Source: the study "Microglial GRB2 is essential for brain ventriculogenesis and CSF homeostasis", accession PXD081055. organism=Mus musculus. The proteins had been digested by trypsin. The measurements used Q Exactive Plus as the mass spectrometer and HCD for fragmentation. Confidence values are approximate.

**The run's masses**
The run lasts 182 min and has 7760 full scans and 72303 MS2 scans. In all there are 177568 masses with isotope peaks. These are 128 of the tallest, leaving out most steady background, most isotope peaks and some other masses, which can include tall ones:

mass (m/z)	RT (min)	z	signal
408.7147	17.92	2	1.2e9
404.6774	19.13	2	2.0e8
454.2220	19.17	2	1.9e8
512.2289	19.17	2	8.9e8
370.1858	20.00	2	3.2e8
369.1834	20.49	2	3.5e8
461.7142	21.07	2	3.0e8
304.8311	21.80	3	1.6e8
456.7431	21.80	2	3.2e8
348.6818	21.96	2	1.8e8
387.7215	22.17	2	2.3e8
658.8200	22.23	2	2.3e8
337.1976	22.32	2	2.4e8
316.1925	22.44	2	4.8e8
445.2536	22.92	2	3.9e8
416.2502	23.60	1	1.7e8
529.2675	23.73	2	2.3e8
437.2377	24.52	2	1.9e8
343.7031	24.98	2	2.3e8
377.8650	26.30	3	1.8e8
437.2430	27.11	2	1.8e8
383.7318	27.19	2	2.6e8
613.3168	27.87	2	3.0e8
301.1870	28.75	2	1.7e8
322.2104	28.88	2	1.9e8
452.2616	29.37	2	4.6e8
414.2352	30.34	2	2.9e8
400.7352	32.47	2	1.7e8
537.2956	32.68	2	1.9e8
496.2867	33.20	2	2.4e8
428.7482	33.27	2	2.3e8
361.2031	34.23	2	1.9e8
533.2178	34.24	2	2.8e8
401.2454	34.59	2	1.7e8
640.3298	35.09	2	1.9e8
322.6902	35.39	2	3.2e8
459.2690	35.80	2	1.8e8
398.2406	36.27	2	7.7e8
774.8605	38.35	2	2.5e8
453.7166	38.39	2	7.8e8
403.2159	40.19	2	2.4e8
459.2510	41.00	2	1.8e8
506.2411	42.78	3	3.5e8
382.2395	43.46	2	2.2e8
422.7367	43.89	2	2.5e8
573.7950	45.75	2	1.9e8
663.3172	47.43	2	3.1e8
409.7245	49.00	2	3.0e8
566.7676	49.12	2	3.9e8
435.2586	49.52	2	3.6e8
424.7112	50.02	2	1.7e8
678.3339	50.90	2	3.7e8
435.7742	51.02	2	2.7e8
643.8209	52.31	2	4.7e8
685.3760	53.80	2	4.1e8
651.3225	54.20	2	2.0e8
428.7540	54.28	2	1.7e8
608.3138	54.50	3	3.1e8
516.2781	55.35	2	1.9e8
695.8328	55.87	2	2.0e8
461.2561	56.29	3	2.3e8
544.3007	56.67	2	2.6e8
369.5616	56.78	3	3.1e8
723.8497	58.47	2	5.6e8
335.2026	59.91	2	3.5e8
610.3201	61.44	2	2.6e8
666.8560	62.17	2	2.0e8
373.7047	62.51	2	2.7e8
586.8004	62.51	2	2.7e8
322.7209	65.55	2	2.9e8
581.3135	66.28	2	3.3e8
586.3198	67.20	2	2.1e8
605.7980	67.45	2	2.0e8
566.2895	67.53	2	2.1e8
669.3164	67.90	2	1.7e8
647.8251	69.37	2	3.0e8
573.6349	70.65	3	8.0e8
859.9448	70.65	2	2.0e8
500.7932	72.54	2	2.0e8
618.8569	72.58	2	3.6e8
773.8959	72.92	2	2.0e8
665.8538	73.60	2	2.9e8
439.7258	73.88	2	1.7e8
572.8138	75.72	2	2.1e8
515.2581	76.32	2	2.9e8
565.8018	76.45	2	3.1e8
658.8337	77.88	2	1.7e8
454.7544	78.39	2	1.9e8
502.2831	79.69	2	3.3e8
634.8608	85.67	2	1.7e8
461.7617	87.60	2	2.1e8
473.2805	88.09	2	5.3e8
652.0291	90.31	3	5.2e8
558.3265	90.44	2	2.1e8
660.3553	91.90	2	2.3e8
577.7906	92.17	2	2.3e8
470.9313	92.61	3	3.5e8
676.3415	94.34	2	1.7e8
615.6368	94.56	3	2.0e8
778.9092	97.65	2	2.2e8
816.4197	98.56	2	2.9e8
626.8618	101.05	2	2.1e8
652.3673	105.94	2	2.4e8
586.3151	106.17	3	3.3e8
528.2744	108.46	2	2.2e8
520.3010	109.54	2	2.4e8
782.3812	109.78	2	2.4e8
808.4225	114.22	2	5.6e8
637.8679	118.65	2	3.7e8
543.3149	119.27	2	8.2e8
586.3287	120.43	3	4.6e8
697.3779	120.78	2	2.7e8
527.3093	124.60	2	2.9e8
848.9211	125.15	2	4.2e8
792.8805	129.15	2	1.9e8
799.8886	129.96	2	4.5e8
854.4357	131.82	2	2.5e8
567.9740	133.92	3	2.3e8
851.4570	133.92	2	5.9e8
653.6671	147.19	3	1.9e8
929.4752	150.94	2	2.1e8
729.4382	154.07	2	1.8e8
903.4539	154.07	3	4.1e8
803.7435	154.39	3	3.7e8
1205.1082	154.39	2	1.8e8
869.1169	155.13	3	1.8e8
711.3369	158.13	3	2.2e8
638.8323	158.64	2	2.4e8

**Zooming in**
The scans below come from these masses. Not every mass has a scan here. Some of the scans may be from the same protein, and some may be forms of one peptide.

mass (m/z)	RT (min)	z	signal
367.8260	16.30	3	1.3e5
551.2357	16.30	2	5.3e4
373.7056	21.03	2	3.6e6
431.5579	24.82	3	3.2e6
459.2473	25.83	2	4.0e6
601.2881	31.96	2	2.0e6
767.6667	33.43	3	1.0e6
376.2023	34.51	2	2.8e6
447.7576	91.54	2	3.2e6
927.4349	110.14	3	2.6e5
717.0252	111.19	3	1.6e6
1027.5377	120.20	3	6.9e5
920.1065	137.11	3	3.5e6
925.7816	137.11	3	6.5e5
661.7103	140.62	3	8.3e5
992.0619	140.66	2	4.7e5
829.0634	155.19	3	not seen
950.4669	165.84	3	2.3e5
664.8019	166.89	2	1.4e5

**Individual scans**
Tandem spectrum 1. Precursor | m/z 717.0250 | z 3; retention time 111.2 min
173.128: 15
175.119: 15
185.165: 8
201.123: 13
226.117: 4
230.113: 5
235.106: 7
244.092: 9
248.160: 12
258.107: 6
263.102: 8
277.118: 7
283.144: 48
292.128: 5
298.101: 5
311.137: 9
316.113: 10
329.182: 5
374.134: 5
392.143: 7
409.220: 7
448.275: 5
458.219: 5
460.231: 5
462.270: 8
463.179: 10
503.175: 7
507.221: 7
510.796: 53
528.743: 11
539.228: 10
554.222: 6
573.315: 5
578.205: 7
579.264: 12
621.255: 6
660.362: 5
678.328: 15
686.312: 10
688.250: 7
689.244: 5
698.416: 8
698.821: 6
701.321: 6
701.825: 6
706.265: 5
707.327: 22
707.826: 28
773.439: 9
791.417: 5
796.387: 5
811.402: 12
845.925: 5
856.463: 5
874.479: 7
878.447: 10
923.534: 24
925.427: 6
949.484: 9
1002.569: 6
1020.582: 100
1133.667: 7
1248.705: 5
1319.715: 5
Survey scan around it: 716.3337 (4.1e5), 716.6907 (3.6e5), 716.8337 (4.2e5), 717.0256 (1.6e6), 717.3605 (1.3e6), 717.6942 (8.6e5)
Marked peaks: 248.16 (y2 +TK), 448.28 (y4 +SL), 698.42 (y6 +HL), 923.53 (y8 +PQ), 462.27 (y8++), 1020.58 (y9 +P), 510.80 (y9++), 1133.67 (y10 +I), 1248.71 (y11 +D), 1319.72 (y12 +A), 660.36 (y12++), 311.14 (b2 +FY), 554.22 (b4 +QD), 1002.57 (y9-H2O), 283.14 (a2), 173.13 (int LS-CO), 201.12 (int LS), 226.12 (int PQ), 235.11 (int DF-CO), 244.09 (int QD), 263.10 (int DF), 277.12 (int FE), 292.13 (int YQ), 298.10 (int EAD-H2O), 316.11 (int EAD), 374.13 (int DFE-H2O), 392.14 (int DFE), 460.23 (int PPQH), 463.18 (int DFEA), 573.32 (int PPQHL)
Best hit: FYQDFEADIPPQHLSLTK (0.99)

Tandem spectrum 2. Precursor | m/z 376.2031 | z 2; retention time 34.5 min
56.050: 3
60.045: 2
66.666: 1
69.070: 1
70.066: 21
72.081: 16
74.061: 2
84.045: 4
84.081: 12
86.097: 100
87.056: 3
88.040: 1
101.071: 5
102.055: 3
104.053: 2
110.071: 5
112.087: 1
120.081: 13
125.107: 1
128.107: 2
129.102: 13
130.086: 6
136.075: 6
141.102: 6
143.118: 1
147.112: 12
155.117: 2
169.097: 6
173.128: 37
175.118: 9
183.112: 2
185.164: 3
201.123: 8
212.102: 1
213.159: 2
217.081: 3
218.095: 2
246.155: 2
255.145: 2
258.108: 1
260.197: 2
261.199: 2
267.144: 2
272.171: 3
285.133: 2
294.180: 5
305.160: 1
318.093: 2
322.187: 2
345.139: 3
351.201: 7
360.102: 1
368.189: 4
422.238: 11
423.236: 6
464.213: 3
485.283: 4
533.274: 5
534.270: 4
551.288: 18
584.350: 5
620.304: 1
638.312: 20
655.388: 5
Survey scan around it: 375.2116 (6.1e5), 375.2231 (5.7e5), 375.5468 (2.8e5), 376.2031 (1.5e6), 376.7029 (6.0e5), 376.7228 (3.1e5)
Marked peaks: 147.11 (y1 +K), 294.18 (y2 +F), 351.20 (y3 +G), 422.24 (y4 +A), 638.31 (y6 +SE), 201.12 (b2 +LS), 129.10 (y1-H2O), 130.09 (y1-NH3), 533.27 (y5-H2O), 620.30 (y6-H2O), 183.11 (b2-H2O), 173.13 (a2), 217.08 (int SE), 258.11 (int EAG), 345.14 (int SEAG), 60.05 (S immonium), 84.05 (E-H2O immonium), 84.08 (K-NH3 immonium), 86.10 (L/I immonium), 102.06 (E immonium), 120.08 (F immonium)
Best hit: LSEAGFK (0.99)

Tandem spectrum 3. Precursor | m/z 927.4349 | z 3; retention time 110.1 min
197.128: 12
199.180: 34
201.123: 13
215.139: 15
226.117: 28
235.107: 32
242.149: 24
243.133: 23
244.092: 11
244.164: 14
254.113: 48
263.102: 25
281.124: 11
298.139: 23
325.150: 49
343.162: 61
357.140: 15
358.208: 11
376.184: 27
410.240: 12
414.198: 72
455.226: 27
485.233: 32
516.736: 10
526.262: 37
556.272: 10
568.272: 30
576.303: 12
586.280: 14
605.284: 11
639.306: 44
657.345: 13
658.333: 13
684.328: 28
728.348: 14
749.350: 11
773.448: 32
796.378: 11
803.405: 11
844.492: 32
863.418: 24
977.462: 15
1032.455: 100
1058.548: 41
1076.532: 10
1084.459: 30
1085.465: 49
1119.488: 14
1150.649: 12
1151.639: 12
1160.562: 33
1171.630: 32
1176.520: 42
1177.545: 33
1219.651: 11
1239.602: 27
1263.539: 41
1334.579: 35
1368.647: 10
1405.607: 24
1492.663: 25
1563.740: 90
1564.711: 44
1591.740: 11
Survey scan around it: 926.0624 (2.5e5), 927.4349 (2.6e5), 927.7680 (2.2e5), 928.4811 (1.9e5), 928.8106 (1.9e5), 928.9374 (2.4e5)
Marked peaks: none made
Best hit: no reliable match

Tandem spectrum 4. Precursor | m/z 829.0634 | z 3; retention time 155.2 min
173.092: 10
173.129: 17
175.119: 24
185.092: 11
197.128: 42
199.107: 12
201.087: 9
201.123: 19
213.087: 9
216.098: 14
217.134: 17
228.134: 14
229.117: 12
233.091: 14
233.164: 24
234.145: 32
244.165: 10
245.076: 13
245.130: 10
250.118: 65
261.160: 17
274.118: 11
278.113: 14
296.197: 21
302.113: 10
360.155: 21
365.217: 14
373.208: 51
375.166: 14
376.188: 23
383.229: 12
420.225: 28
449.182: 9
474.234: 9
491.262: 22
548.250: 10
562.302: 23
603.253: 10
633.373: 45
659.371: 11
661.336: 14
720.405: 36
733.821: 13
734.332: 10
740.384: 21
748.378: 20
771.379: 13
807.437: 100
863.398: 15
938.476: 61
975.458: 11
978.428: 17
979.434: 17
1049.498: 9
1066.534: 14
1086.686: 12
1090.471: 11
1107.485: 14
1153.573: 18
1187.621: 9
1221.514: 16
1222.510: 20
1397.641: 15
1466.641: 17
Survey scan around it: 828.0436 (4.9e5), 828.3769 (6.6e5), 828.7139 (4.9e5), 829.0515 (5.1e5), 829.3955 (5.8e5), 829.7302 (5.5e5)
Marked peaks: 175.12 (y1 +R), 633.37 (y5), 720.41 (y6 +S), 807.44 (y7 +S), 938.48 (y8 +M), 1066.53 (y9 +Q), 1153.57 (y10 +S), 1397.64 (y12 +DE), 261.16 (b2 +IF), 376.19 (b3 +D), 661.34 (b5 +WV), 975.46 (b8 +EAN), 233.16 (a2), 449.18 (int FDW), 548.25 (int FDWV)
Best hit: IFDWVEANLDESQMSSPTFLR (0.99)

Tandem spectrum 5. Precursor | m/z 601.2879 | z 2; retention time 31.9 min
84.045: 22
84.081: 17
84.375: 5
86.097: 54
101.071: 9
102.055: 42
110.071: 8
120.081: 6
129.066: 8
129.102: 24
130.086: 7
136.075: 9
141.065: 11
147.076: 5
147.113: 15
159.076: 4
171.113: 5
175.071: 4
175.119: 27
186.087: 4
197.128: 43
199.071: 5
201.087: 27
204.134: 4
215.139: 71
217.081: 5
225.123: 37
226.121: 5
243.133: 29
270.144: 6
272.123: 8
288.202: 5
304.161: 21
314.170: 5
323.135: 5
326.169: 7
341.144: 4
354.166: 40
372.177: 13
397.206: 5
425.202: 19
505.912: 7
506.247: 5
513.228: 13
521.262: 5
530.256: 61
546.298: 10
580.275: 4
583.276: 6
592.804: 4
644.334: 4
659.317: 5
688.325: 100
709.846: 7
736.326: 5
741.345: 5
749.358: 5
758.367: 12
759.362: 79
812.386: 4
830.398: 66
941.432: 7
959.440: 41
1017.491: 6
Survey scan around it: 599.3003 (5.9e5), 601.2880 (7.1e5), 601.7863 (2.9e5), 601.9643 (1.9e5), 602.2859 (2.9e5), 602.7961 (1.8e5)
Marked peaks: 175.12 (y1 +R), 304.16 (y2 +E), 530.26 (y4 +PE), 688.33 (y6 +SA), 759.36 (y7 +A), 830.40 (y8 +A), 959.44 (y9 +E), 243.13 (b2 +EL), 372.18 (b3 +E), 513.23 (y4-NH3), 741.35 (y7-H2O), 812.39 (y8-H2O), 941.43 (y9-H2O), 225.12 (b2-H2O), 354.17 (b3-H2O), 425.20 (b4-H2O), 583.28 (b6-H2O), 102.06 (a1), 215.14 (a2), 141.07 (int AS-H2O), 159.08 (int AS), 201.09 (int EA), 272.12 (int EAA), 314.17 (int LEA), 84.05 (E-H2O immonium), 86.10 (L/I immonium)
Best hit: ELEAASAPEER (0.99)

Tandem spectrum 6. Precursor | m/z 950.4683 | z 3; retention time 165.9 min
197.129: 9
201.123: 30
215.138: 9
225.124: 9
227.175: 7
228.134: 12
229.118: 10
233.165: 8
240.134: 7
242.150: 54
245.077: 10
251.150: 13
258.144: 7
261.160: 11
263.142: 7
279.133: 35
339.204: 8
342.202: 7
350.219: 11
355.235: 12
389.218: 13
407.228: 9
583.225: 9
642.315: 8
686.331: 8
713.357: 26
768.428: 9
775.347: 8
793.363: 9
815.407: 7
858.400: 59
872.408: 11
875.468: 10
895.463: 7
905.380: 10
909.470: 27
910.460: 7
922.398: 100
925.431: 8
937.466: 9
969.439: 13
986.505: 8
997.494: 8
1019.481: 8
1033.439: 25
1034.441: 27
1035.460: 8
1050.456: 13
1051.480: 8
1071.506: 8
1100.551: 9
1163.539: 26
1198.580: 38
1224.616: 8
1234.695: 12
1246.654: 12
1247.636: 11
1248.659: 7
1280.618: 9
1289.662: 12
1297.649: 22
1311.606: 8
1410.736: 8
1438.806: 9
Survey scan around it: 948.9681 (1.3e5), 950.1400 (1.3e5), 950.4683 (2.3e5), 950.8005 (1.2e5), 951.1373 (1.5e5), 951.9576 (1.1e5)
Marked peaks: 583.23 (y4), 922.40 (y7 +PLE), 1050.46 (y8 +Q), 1163.54 (y9 +I), 242.15 (b2 +QL), 355.24 (b3 +I), 768.43 (b7), 1198.58 (b10 +WDE), 1297.65 (b11 +V), 1410.74 (b12 +L), 258.14 (y2-H2O), 858.40 (y7-CH4SO), 905.38 (y7-NH3), 1033.44 (y8-NH3), 225.12 (b2-NH3), 937.47 (b8-NH3), 1280.62 (b11-NH3), 339.20 (int IQP), 342.20 (int ILD), 389.22 (int LQF), 1034.44 (y8-NH3 isotope)
Best hit: QLILDGQWDEVLQFIQPLEC(+57.02)M(+15.99)EK as its M+1 isotope (0.90)

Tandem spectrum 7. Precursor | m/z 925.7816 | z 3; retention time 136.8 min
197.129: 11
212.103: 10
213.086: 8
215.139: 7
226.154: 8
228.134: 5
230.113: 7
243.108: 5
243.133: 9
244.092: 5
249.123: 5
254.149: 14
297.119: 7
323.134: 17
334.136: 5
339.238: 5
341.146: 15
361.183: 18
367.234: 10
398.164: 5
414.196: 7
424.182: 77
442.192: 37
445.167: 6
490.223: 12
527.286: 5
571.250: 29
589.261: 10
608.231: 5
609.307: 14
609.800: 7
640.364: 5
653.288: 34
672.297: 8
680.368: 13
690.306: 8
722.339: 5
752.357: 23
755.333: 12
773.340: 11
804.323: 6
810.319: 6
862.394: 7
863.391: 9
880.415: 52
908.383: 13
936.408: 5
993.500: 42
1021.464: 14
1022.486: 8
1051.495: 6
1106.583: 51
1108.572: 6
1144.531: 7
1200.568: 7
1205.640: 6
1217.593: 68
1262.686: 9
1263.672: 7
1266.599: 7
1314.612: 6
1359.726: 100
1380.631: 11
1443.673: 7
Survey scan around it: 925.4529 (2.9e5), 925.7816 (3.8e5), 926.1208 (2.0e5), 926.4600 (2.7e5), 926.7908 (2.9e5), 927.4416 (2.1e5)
Marked peaks: 908.38 (y8), 1021.46 (y9 +L), 1217.59 (y11 +PV), 609.31 (y11++), 527.29 (b5), 640.36 (b6 +I), 1200.57 (y11-NH3), 680.37 (b7-NH3)
Best hit: LGELNIGM(+15.99)DSLGNEVPVLNQQC(+57.02)SGSK (0.60)

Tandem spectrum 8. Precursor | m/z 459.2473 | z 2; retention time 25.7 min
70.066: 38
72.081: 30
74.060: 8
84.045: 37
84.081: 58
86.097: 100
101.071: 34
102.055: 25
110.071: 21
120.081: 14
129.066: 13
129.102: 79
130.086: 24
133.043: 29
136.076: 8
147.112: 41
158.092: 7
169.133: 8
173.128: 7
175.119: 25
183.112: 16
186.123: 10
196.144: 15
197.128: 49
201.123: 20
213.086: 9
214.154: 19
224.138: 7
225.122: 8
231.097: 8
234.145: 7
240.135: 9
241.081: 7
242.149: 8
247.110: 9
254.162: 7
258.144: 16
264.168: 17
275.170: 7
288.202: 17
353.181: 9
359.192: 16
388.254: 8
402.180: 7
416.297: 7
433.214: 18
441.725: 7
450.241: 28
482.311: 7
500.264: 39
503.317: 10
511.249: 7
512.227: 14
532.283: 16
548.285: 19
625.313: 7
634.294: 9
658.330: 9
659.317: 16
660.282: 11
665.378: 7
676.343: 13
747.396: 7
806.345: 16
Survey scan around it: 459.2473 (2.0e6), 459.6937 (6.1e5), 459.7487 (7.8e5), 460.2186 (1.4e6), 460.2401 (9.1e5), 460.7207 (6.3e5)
Marked peaks: 147.11 (y1 +K), 275.17 (y2 +Q), 388.25 (y3 +L), 548.29 (y4 +C(+57.02)), 676.34 (y5 +Q), 242.15 (b2 +QI), 129.10 (y1-H2O), 130.09 (y1-NH3), 258.14 (y2-NH3), 659.32 (y5-NH3), 224.14 (b2-H2O), 225.12 (b2-NH3), 353.18 (b3-NH3), 512.23 (b4-H2O), 625.31 (b5-H2O), 101.07 (a1), 214.15 (a2), 450.24 (precursor-H2O++), 402.18 (int IQC(+57.02)), 84.05 (Q-NH3 immonium), 84.08 (K-NH3 immonium), 86.10 (L/I immonium), 133.04 (C(cam) immonium)
Best hit: QIQC(+57.02)LQK (0.99)

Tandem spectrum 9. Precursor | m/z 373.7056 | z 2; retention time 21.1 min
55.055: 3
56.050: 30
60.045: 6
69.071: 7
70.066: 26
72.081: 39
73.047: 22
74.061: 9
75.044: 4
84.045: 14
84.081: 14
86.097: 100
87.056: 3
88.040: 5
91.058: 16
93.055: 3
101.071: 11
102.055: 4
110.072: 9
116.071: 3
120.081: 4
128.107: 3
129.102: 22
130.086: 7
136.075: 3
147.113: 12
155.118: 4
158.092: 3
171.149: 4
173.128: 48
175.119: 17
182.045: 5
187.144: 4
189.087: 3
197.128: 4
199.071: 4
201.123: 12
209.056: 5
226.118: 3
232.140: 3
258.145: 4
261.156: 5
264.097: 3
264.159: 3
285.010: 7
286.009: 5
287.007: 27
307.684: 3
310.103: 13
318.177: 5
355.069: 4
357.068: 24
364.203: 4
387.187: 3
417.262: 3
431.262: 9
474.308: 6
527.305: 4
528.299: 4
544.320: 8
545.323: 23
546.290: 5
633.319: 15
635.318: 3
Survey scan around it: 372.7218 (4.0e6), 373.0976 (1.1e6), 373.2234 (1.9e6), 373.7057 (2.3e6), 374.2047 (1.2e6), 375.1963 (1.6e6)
Marked peaks: 147.11 (y1 +K), 261.16 (y2 +N), 318.18 (y3 +G), 431.26 (y4 +L), 546.29 (y5 +D), 633.32 (y6 +S), 201.12 (b2 +IS), 129.10 (y1-H2O), 130.09 (y1-NH3), 173.13 (a2), 60.05 (S immonium), 84.08 (K-NH3 immonium), 86.10 (L/I immonium), 87.06 (N immonium), 88.04 (D immonium)
Best hit: ISDLGNK (0.99)

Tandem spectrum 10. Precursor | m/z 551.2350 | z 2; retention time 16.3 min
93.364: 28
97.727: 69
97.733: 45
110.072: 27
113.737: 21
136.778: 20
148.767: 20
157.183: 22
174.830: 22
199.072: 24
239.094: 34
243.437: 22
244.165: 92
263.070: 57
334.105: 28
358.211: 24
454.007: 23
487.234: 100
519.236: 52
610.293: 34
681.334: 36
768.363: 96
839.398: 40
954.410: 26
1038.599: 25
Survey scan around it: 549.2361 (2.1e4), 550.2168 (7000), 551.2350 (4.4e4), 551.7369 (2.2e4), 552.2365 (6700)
Marked peaks: 244.17 (y2 +PK), 358.21 (y3 +N), 610.29 (y5 +HD), 681.33 (y6 +A), 768.36 (y7 +S), 839.40 (y8 +A), 263.07 (b2 +M(+15.99)D), 334.11 (b3 +A), 199.07 (b2-CH4SO), 519.24 (precursor-CH4SO++), 110.07 (H immonium)
Best hit: M(+15.99)DASAHDNPK (0.99)

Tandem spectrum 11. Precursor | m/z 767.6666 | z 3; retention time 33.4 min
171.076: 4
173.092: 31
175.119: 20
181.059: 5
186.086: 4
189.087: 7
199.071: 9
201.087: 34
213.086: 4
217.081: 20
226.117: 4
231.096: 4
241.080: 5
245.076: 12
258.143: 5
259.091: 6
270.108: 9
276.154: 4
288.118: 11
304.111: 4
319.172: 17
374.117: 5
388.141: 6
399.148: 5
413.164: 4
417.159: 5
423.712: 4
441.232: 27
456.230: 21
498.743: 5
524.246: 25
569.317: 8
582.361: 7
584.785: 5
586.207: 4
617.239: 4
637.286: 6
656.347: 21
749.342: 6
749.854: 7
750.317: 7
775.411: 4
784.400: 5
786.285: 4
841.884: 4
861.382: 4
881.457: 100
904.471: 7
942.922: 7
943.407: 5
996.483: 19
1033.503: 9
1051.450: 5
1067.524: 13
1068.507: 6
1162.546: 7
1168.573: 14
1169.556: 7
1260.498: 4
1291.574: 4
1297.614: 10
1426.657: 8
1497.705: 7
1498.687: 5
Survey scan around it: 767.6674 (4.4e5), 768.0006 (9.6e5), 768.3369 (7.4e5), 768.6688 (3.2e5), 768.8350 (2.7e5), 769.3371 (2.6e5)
Marked peaks: 175.12 (y1 +R), 319.17 (y3 +SG), 456.23 (y4 +H), 569.32 (y5 +L), 656.35 (y6 +S), 784.40 (y7 +Q), 881.46 (y8 +P), 441.23 (y8++), 996.48 (y9 +D), 498.74 (y9++), 1067.52 (y10 +A), 1168.57 (y11 +T), 584.79 (y11++), 1297.61 (y12 +E), 1426.66 (y13 +E), 1497.71 (y14 +A), 749.34 (y14++), 841.88 (y16++ +GQ), 942.92 (y18++ +SD), 201.09 (b2 +AE), 288.12 (b3 +S), 417.16 (b4 +E), 276.15 (y5-H2O++), 270.11 (b3-H2O), 399.15 (b4-H2O), 786.29 (b8-H2O), 173.09 (a2), 186.09 (int GQ), 189.09 (int ES-CO), 199.07 (int ES-H2O), 213.09 (int DP), 217.08 (int ES), 226.12 (int PQ), 231.10 (int ET), 241.08 (int EE-H2O), 259.09 (int EE), 304.11 (int SES)
Best hit: AESESDGQAEETADPQSLHSGR (0.99)

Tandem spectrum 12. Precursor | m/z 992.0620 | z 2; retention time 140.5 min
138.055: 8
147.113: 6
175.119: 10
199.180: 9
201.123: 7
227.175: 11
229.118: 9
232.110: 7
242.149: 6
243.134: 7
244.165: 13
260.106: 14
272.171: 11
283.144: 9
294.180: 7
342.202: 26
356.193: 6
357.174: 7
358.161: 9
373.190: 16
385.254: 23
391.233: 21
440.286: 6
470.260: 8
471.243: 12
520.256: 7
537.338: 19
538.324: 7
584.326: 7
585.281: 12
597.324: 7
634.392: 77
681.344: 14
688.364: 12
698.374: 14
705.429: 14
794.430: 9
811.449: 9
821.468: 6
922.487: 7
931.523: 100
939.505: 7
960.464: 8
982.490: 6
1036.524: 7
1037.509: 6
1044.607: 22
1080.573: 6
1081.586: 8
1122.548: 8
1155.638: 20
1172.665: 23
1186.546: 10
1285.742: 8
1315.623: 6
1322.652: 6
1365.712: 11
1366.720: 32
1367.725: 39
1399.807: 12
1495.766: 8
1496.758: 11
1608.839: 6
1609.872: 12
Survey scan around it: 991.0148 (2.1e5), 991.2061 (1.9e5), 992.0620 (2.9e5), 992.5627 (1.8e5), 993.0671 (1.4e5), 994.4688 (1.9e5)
Marked peaks: 147.11 (y1 +K), 244.17 (y2 +P), 440.29 (y4 +PV), 537.34 (y5 +P), 634.39 (y6 +P), 705.43 (y7 +A), 931.52 (y9 +PE), 1044.61 (y10 +I), 1172.67 (y11 +Q), 1285.74 (y12 +I), 821.47 (y15++ +LEN), 227.18 (b2 +LL), 342.20 (b3 +D), 584.33 (b5 +LE), 698.37 (b6 +N), 811.45 (b7 +I), 939.51 (b8 +Q), 1155.64 (y11-NH3), 681.34 (b6-NH3), 794.43 (b7-NH3), 922.49 (b8-NH3), 199.18 (a2), 201.12 (int LD-CO), 229.12 (int LD), 242.15 (int IQ), 243.13 (int LE), 294.18 (int PPV), 356.19 (int NIQ), 357.17 (int LEN), 358.16 (int DLE), 391.23 (int PPPV), 470.26 (int LENI), 471.24 (int LDLE)
Best hit: LLDLENIQIPEAPPPVPK (0.99)

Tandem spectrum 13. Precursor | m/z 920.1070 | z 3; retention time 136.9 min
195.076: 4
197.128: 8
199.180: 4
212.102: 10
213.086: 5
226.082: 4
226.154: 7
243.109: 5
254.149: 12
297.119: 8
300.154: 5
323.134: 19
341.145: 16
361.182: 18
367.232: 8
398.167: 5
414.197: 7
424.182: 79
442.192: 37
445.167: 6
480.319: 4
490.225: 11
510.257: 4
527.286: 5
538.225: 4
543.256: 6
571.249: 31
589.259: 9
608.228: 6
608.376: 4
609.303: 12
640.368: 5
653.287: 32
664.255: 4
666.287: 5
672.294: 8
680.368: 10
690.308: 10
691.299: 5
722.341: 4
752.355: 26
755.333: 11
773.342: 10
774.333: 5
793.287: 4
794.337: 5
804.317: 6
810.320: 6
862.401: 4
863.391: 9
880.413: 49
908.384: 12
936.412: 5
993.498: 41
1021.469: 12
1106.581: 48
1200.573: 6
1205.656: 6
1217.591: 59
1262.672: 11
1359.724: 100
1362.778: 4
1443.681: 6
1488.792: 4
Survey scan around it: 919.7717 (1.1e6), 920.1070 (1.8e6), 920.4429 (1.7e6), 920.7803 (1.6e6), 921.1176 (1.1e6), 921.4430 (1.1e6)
Marked peaks: none made
Best hit: unidentified

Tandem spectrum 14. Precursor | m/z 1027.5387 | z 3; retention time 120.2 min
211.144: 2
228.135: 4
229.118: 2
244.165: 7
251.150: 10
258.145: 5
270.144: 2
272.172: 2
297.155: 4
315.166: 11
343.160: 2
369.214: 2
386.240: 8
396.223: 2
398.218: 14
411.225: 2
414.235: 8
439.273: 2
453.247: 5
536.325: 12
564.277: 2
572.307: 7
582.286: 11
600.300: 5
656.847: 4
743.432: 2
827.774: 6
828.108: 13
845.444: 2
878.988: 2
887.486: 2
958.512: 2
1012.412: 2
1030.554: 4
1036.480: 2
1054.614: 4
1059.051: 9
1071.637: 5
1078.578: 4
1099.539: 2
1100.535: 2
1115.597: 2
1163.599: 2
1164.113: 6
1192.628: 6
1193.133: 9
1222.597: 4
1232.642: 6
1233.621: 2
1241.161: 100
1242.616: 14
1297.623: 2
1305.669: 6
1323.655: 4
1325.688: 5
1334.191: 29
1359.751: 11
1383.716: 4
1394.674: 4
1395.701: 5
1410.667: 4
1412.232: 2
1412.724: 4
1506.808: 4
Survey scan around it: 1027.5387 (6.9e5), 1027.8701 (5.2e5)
Marked peaks: 272.17 (y2 +PR), 439.27 (y8++), 1071.64 (y10 +PP), 536.33 (y10++), 887.49 (y17++), 958.51 (y19++ +AA), 1030.55 (y21++ +GS), 1059.05 (y22++ +G), 1115.60 (y23++ +L), 1164.11 (y24++ +P), 1192.63 (y25++ +G), 1241.16 (y26++ +P), 1305.67 (y27++ +E), 1334.19 (y28++ +G), 1383.72 (y29++ +V), 1412.23 (y30++ +G), 258.15 (b3 +SGL), 315.17 (b4 +G), 414.24 (b5 +V), 600.30 (b7 +GE), 1054.61 (y10-NH3), 1232.64 (y26-NH3++), 1325.69 (y28-NH3++), 297.16 (b4-H2O), 396.22 (b5-H2O), 453.25 (b6-H2O), 582.29 (b7-H2O), 386.24 (a5), 572.31 (a7), 211.14 (int PL), 228.14 (int GLG), 343.16 (int GVGE), 1193.13 (y25++ isotope), 1412.72 (y30++ isotope)
Best hit: SGLGVGEPGPLGGSAAGESQMGLPPPPAALRPR (0.90)

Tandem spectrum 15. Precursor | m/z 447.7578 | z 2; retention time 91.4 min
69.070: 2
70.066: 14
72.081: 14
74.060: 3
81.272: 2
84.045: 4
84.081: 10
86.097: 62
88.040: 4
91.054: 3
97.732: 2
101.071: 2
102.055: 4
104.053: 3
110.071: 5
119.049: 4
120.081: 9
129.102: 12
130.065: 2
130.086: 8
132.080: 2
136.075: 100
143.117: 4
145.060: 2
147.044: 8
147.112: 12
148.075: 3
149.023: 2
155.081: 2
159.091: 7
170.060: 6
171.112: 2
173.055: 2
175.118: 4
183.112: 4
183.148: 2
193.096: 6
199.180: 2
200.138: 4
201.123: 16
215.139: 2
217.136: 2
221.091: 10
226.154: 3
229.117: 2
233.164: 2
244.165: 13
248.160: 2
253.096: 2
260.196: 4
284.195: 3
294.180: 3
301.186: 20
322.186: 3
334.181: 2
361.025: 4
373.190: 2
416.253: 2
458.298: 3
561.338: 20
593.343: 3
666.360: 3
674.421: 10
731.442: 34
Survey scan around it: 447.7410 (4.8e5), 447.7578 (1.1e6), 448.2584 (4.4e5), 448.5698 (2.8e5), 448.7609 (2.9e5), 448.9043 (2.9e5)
Marked peaks: 147.11 (y1 +K), 244.17 (y2 +P), 301.19 (y3 +G), 561.34 (y5 +LF), 674.42 (y6 +I), 731.44 (y7 +G), 221.09 (b2 +YG), 129.10 (y1-H2O), 130.09 (y1-NH3), 226.15 (y2-H2O), 193.10 (a2), 143.12 (int GI-CO), 155.08 (int GP), 171.11 (int GI), 284.20 (int GIL), 70.07 (P immonium), 84.08 (K-NH3 immonium), 86.10 (L/I immonium), 120.08 (F immonium), 136.08 (Y immonium)
Best hit: YGILFGPK (0.99)

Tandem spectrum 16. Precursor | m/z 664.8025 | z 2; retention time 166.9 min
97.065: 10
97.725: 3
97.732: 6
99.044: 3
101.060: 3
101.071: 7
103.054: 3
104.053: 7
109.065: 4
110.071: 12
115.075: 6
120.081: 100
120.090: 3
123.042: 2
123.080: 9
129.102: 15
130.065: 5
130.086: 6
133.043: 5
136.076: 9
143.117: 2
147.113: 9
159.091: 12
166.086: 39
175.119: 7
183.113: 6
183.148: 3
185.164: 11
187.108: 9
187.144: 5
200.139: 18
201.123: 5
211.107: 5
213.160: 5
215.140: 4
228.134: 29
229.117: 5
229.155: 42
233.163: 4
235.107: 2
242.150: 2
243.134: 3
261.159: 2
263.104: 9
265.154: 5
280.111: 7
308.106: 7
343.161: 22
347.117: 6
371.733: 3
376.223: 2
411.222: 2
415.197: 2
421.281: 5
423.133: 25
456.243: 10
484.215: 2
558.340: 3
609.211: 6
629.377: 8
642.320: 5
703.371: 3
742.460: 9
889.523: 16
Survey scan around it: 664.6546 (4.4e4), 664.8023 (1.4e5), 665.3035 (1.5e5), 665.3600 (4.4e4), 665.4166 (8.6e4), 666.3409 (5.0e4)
Marked peaks: 166.09 (y1 +F), 265.15 (y2 +V), 228.13 (b2 +NL), 343.16 (b3 +D), 456.24 (b4 +L), 642.32 (b5 +W), 211.11 (b2-NH3), 200.14 (a2), 201.12 (int LD-CO), 229.12 (int LD), 235.11 (int FD-CO), 263.10 (int FD), 280.11 (int C(+57.02)F-CO), 308.11 (int C(+57.02)F), 347.12 (int WC(+57.02)), 415.20 (int DLW), 423.13 (int C(+57.02)FD), 609.21 (int WC(+57.02)FD), 120.08 (F immonium), 133.04 (C(cam) immonium), 159.09 (W immonium)
Best hit: NLDLWC(+57.02)FDVF (0.99)

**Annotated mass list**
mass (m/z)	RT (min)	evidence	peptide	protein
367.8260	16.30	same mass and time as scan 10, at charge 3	M(+15.99)DASAHDNPK	Wdr47
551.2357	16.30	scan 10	M(+15.99)DASAHDNPK	Wdr47
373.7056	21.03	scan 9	ISDLGNK	Wdr47
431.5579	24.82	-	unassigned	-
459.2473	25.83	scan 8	QIQC(+57.02)LQK	Prkar1a
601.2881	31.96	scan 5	ELEAASAPEER	Eif4g3
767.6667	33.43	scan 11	AESESDGQAEETADPQSLHSGR	Eif4g3
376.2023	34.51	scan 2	LSEAGFK	Wdr47
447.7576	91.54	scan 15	YGILFGPK	Crip2
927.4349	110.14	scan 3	unassigned	-
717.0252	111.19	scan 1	FYQDFEADIPPQHLSLTK	Scamp5
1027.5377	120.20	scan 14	SGLGVGEPGPLGGSAAGESQMGLPPPPAALRPR	Gipc1
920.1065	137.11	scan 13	unassigned	-
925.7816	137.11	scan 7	LGELNIGM(+15.99)DSLGNEVPVLNQQC(+57.02)SGSK (uncertain)	Wdr47, if the peptide is right
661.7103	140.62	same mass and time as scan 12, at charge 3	LLDLENIQIPEAPPPVPK	Elmo2
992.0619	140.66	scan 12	LLDLENIQIPEAPPPVPK	Elmo2
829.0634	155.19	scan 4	IFDWVEANLDESQMSSPTFLR	Eif4g3
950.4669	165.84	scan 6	QLILDGQWDEVLQFIQPLEC(+57.02)M(+15.99)EK as its M+1 isotope	Wdr47
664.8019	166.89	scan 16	NLDLWC(+57.02)FDVF	Pde1b

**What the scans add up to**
- Scans 2, 6, 9 and 10: 4 peptides of WD repeat-containing protein 47 (Wdr47, Q8CGF6). These scans cover residues 54-76, 182-188, 331-337 and 640-649 of its 920 residues. Scan 7 may belong here too.
- Scans 4, 5 and 11: 3 peptides of Eukaryotic translation initiation factor 4 gamma 3 (Eif4g3, Q80XI3). These scans cover residues 468-489, 856-866 and 1438-1458 of its 1579 residues.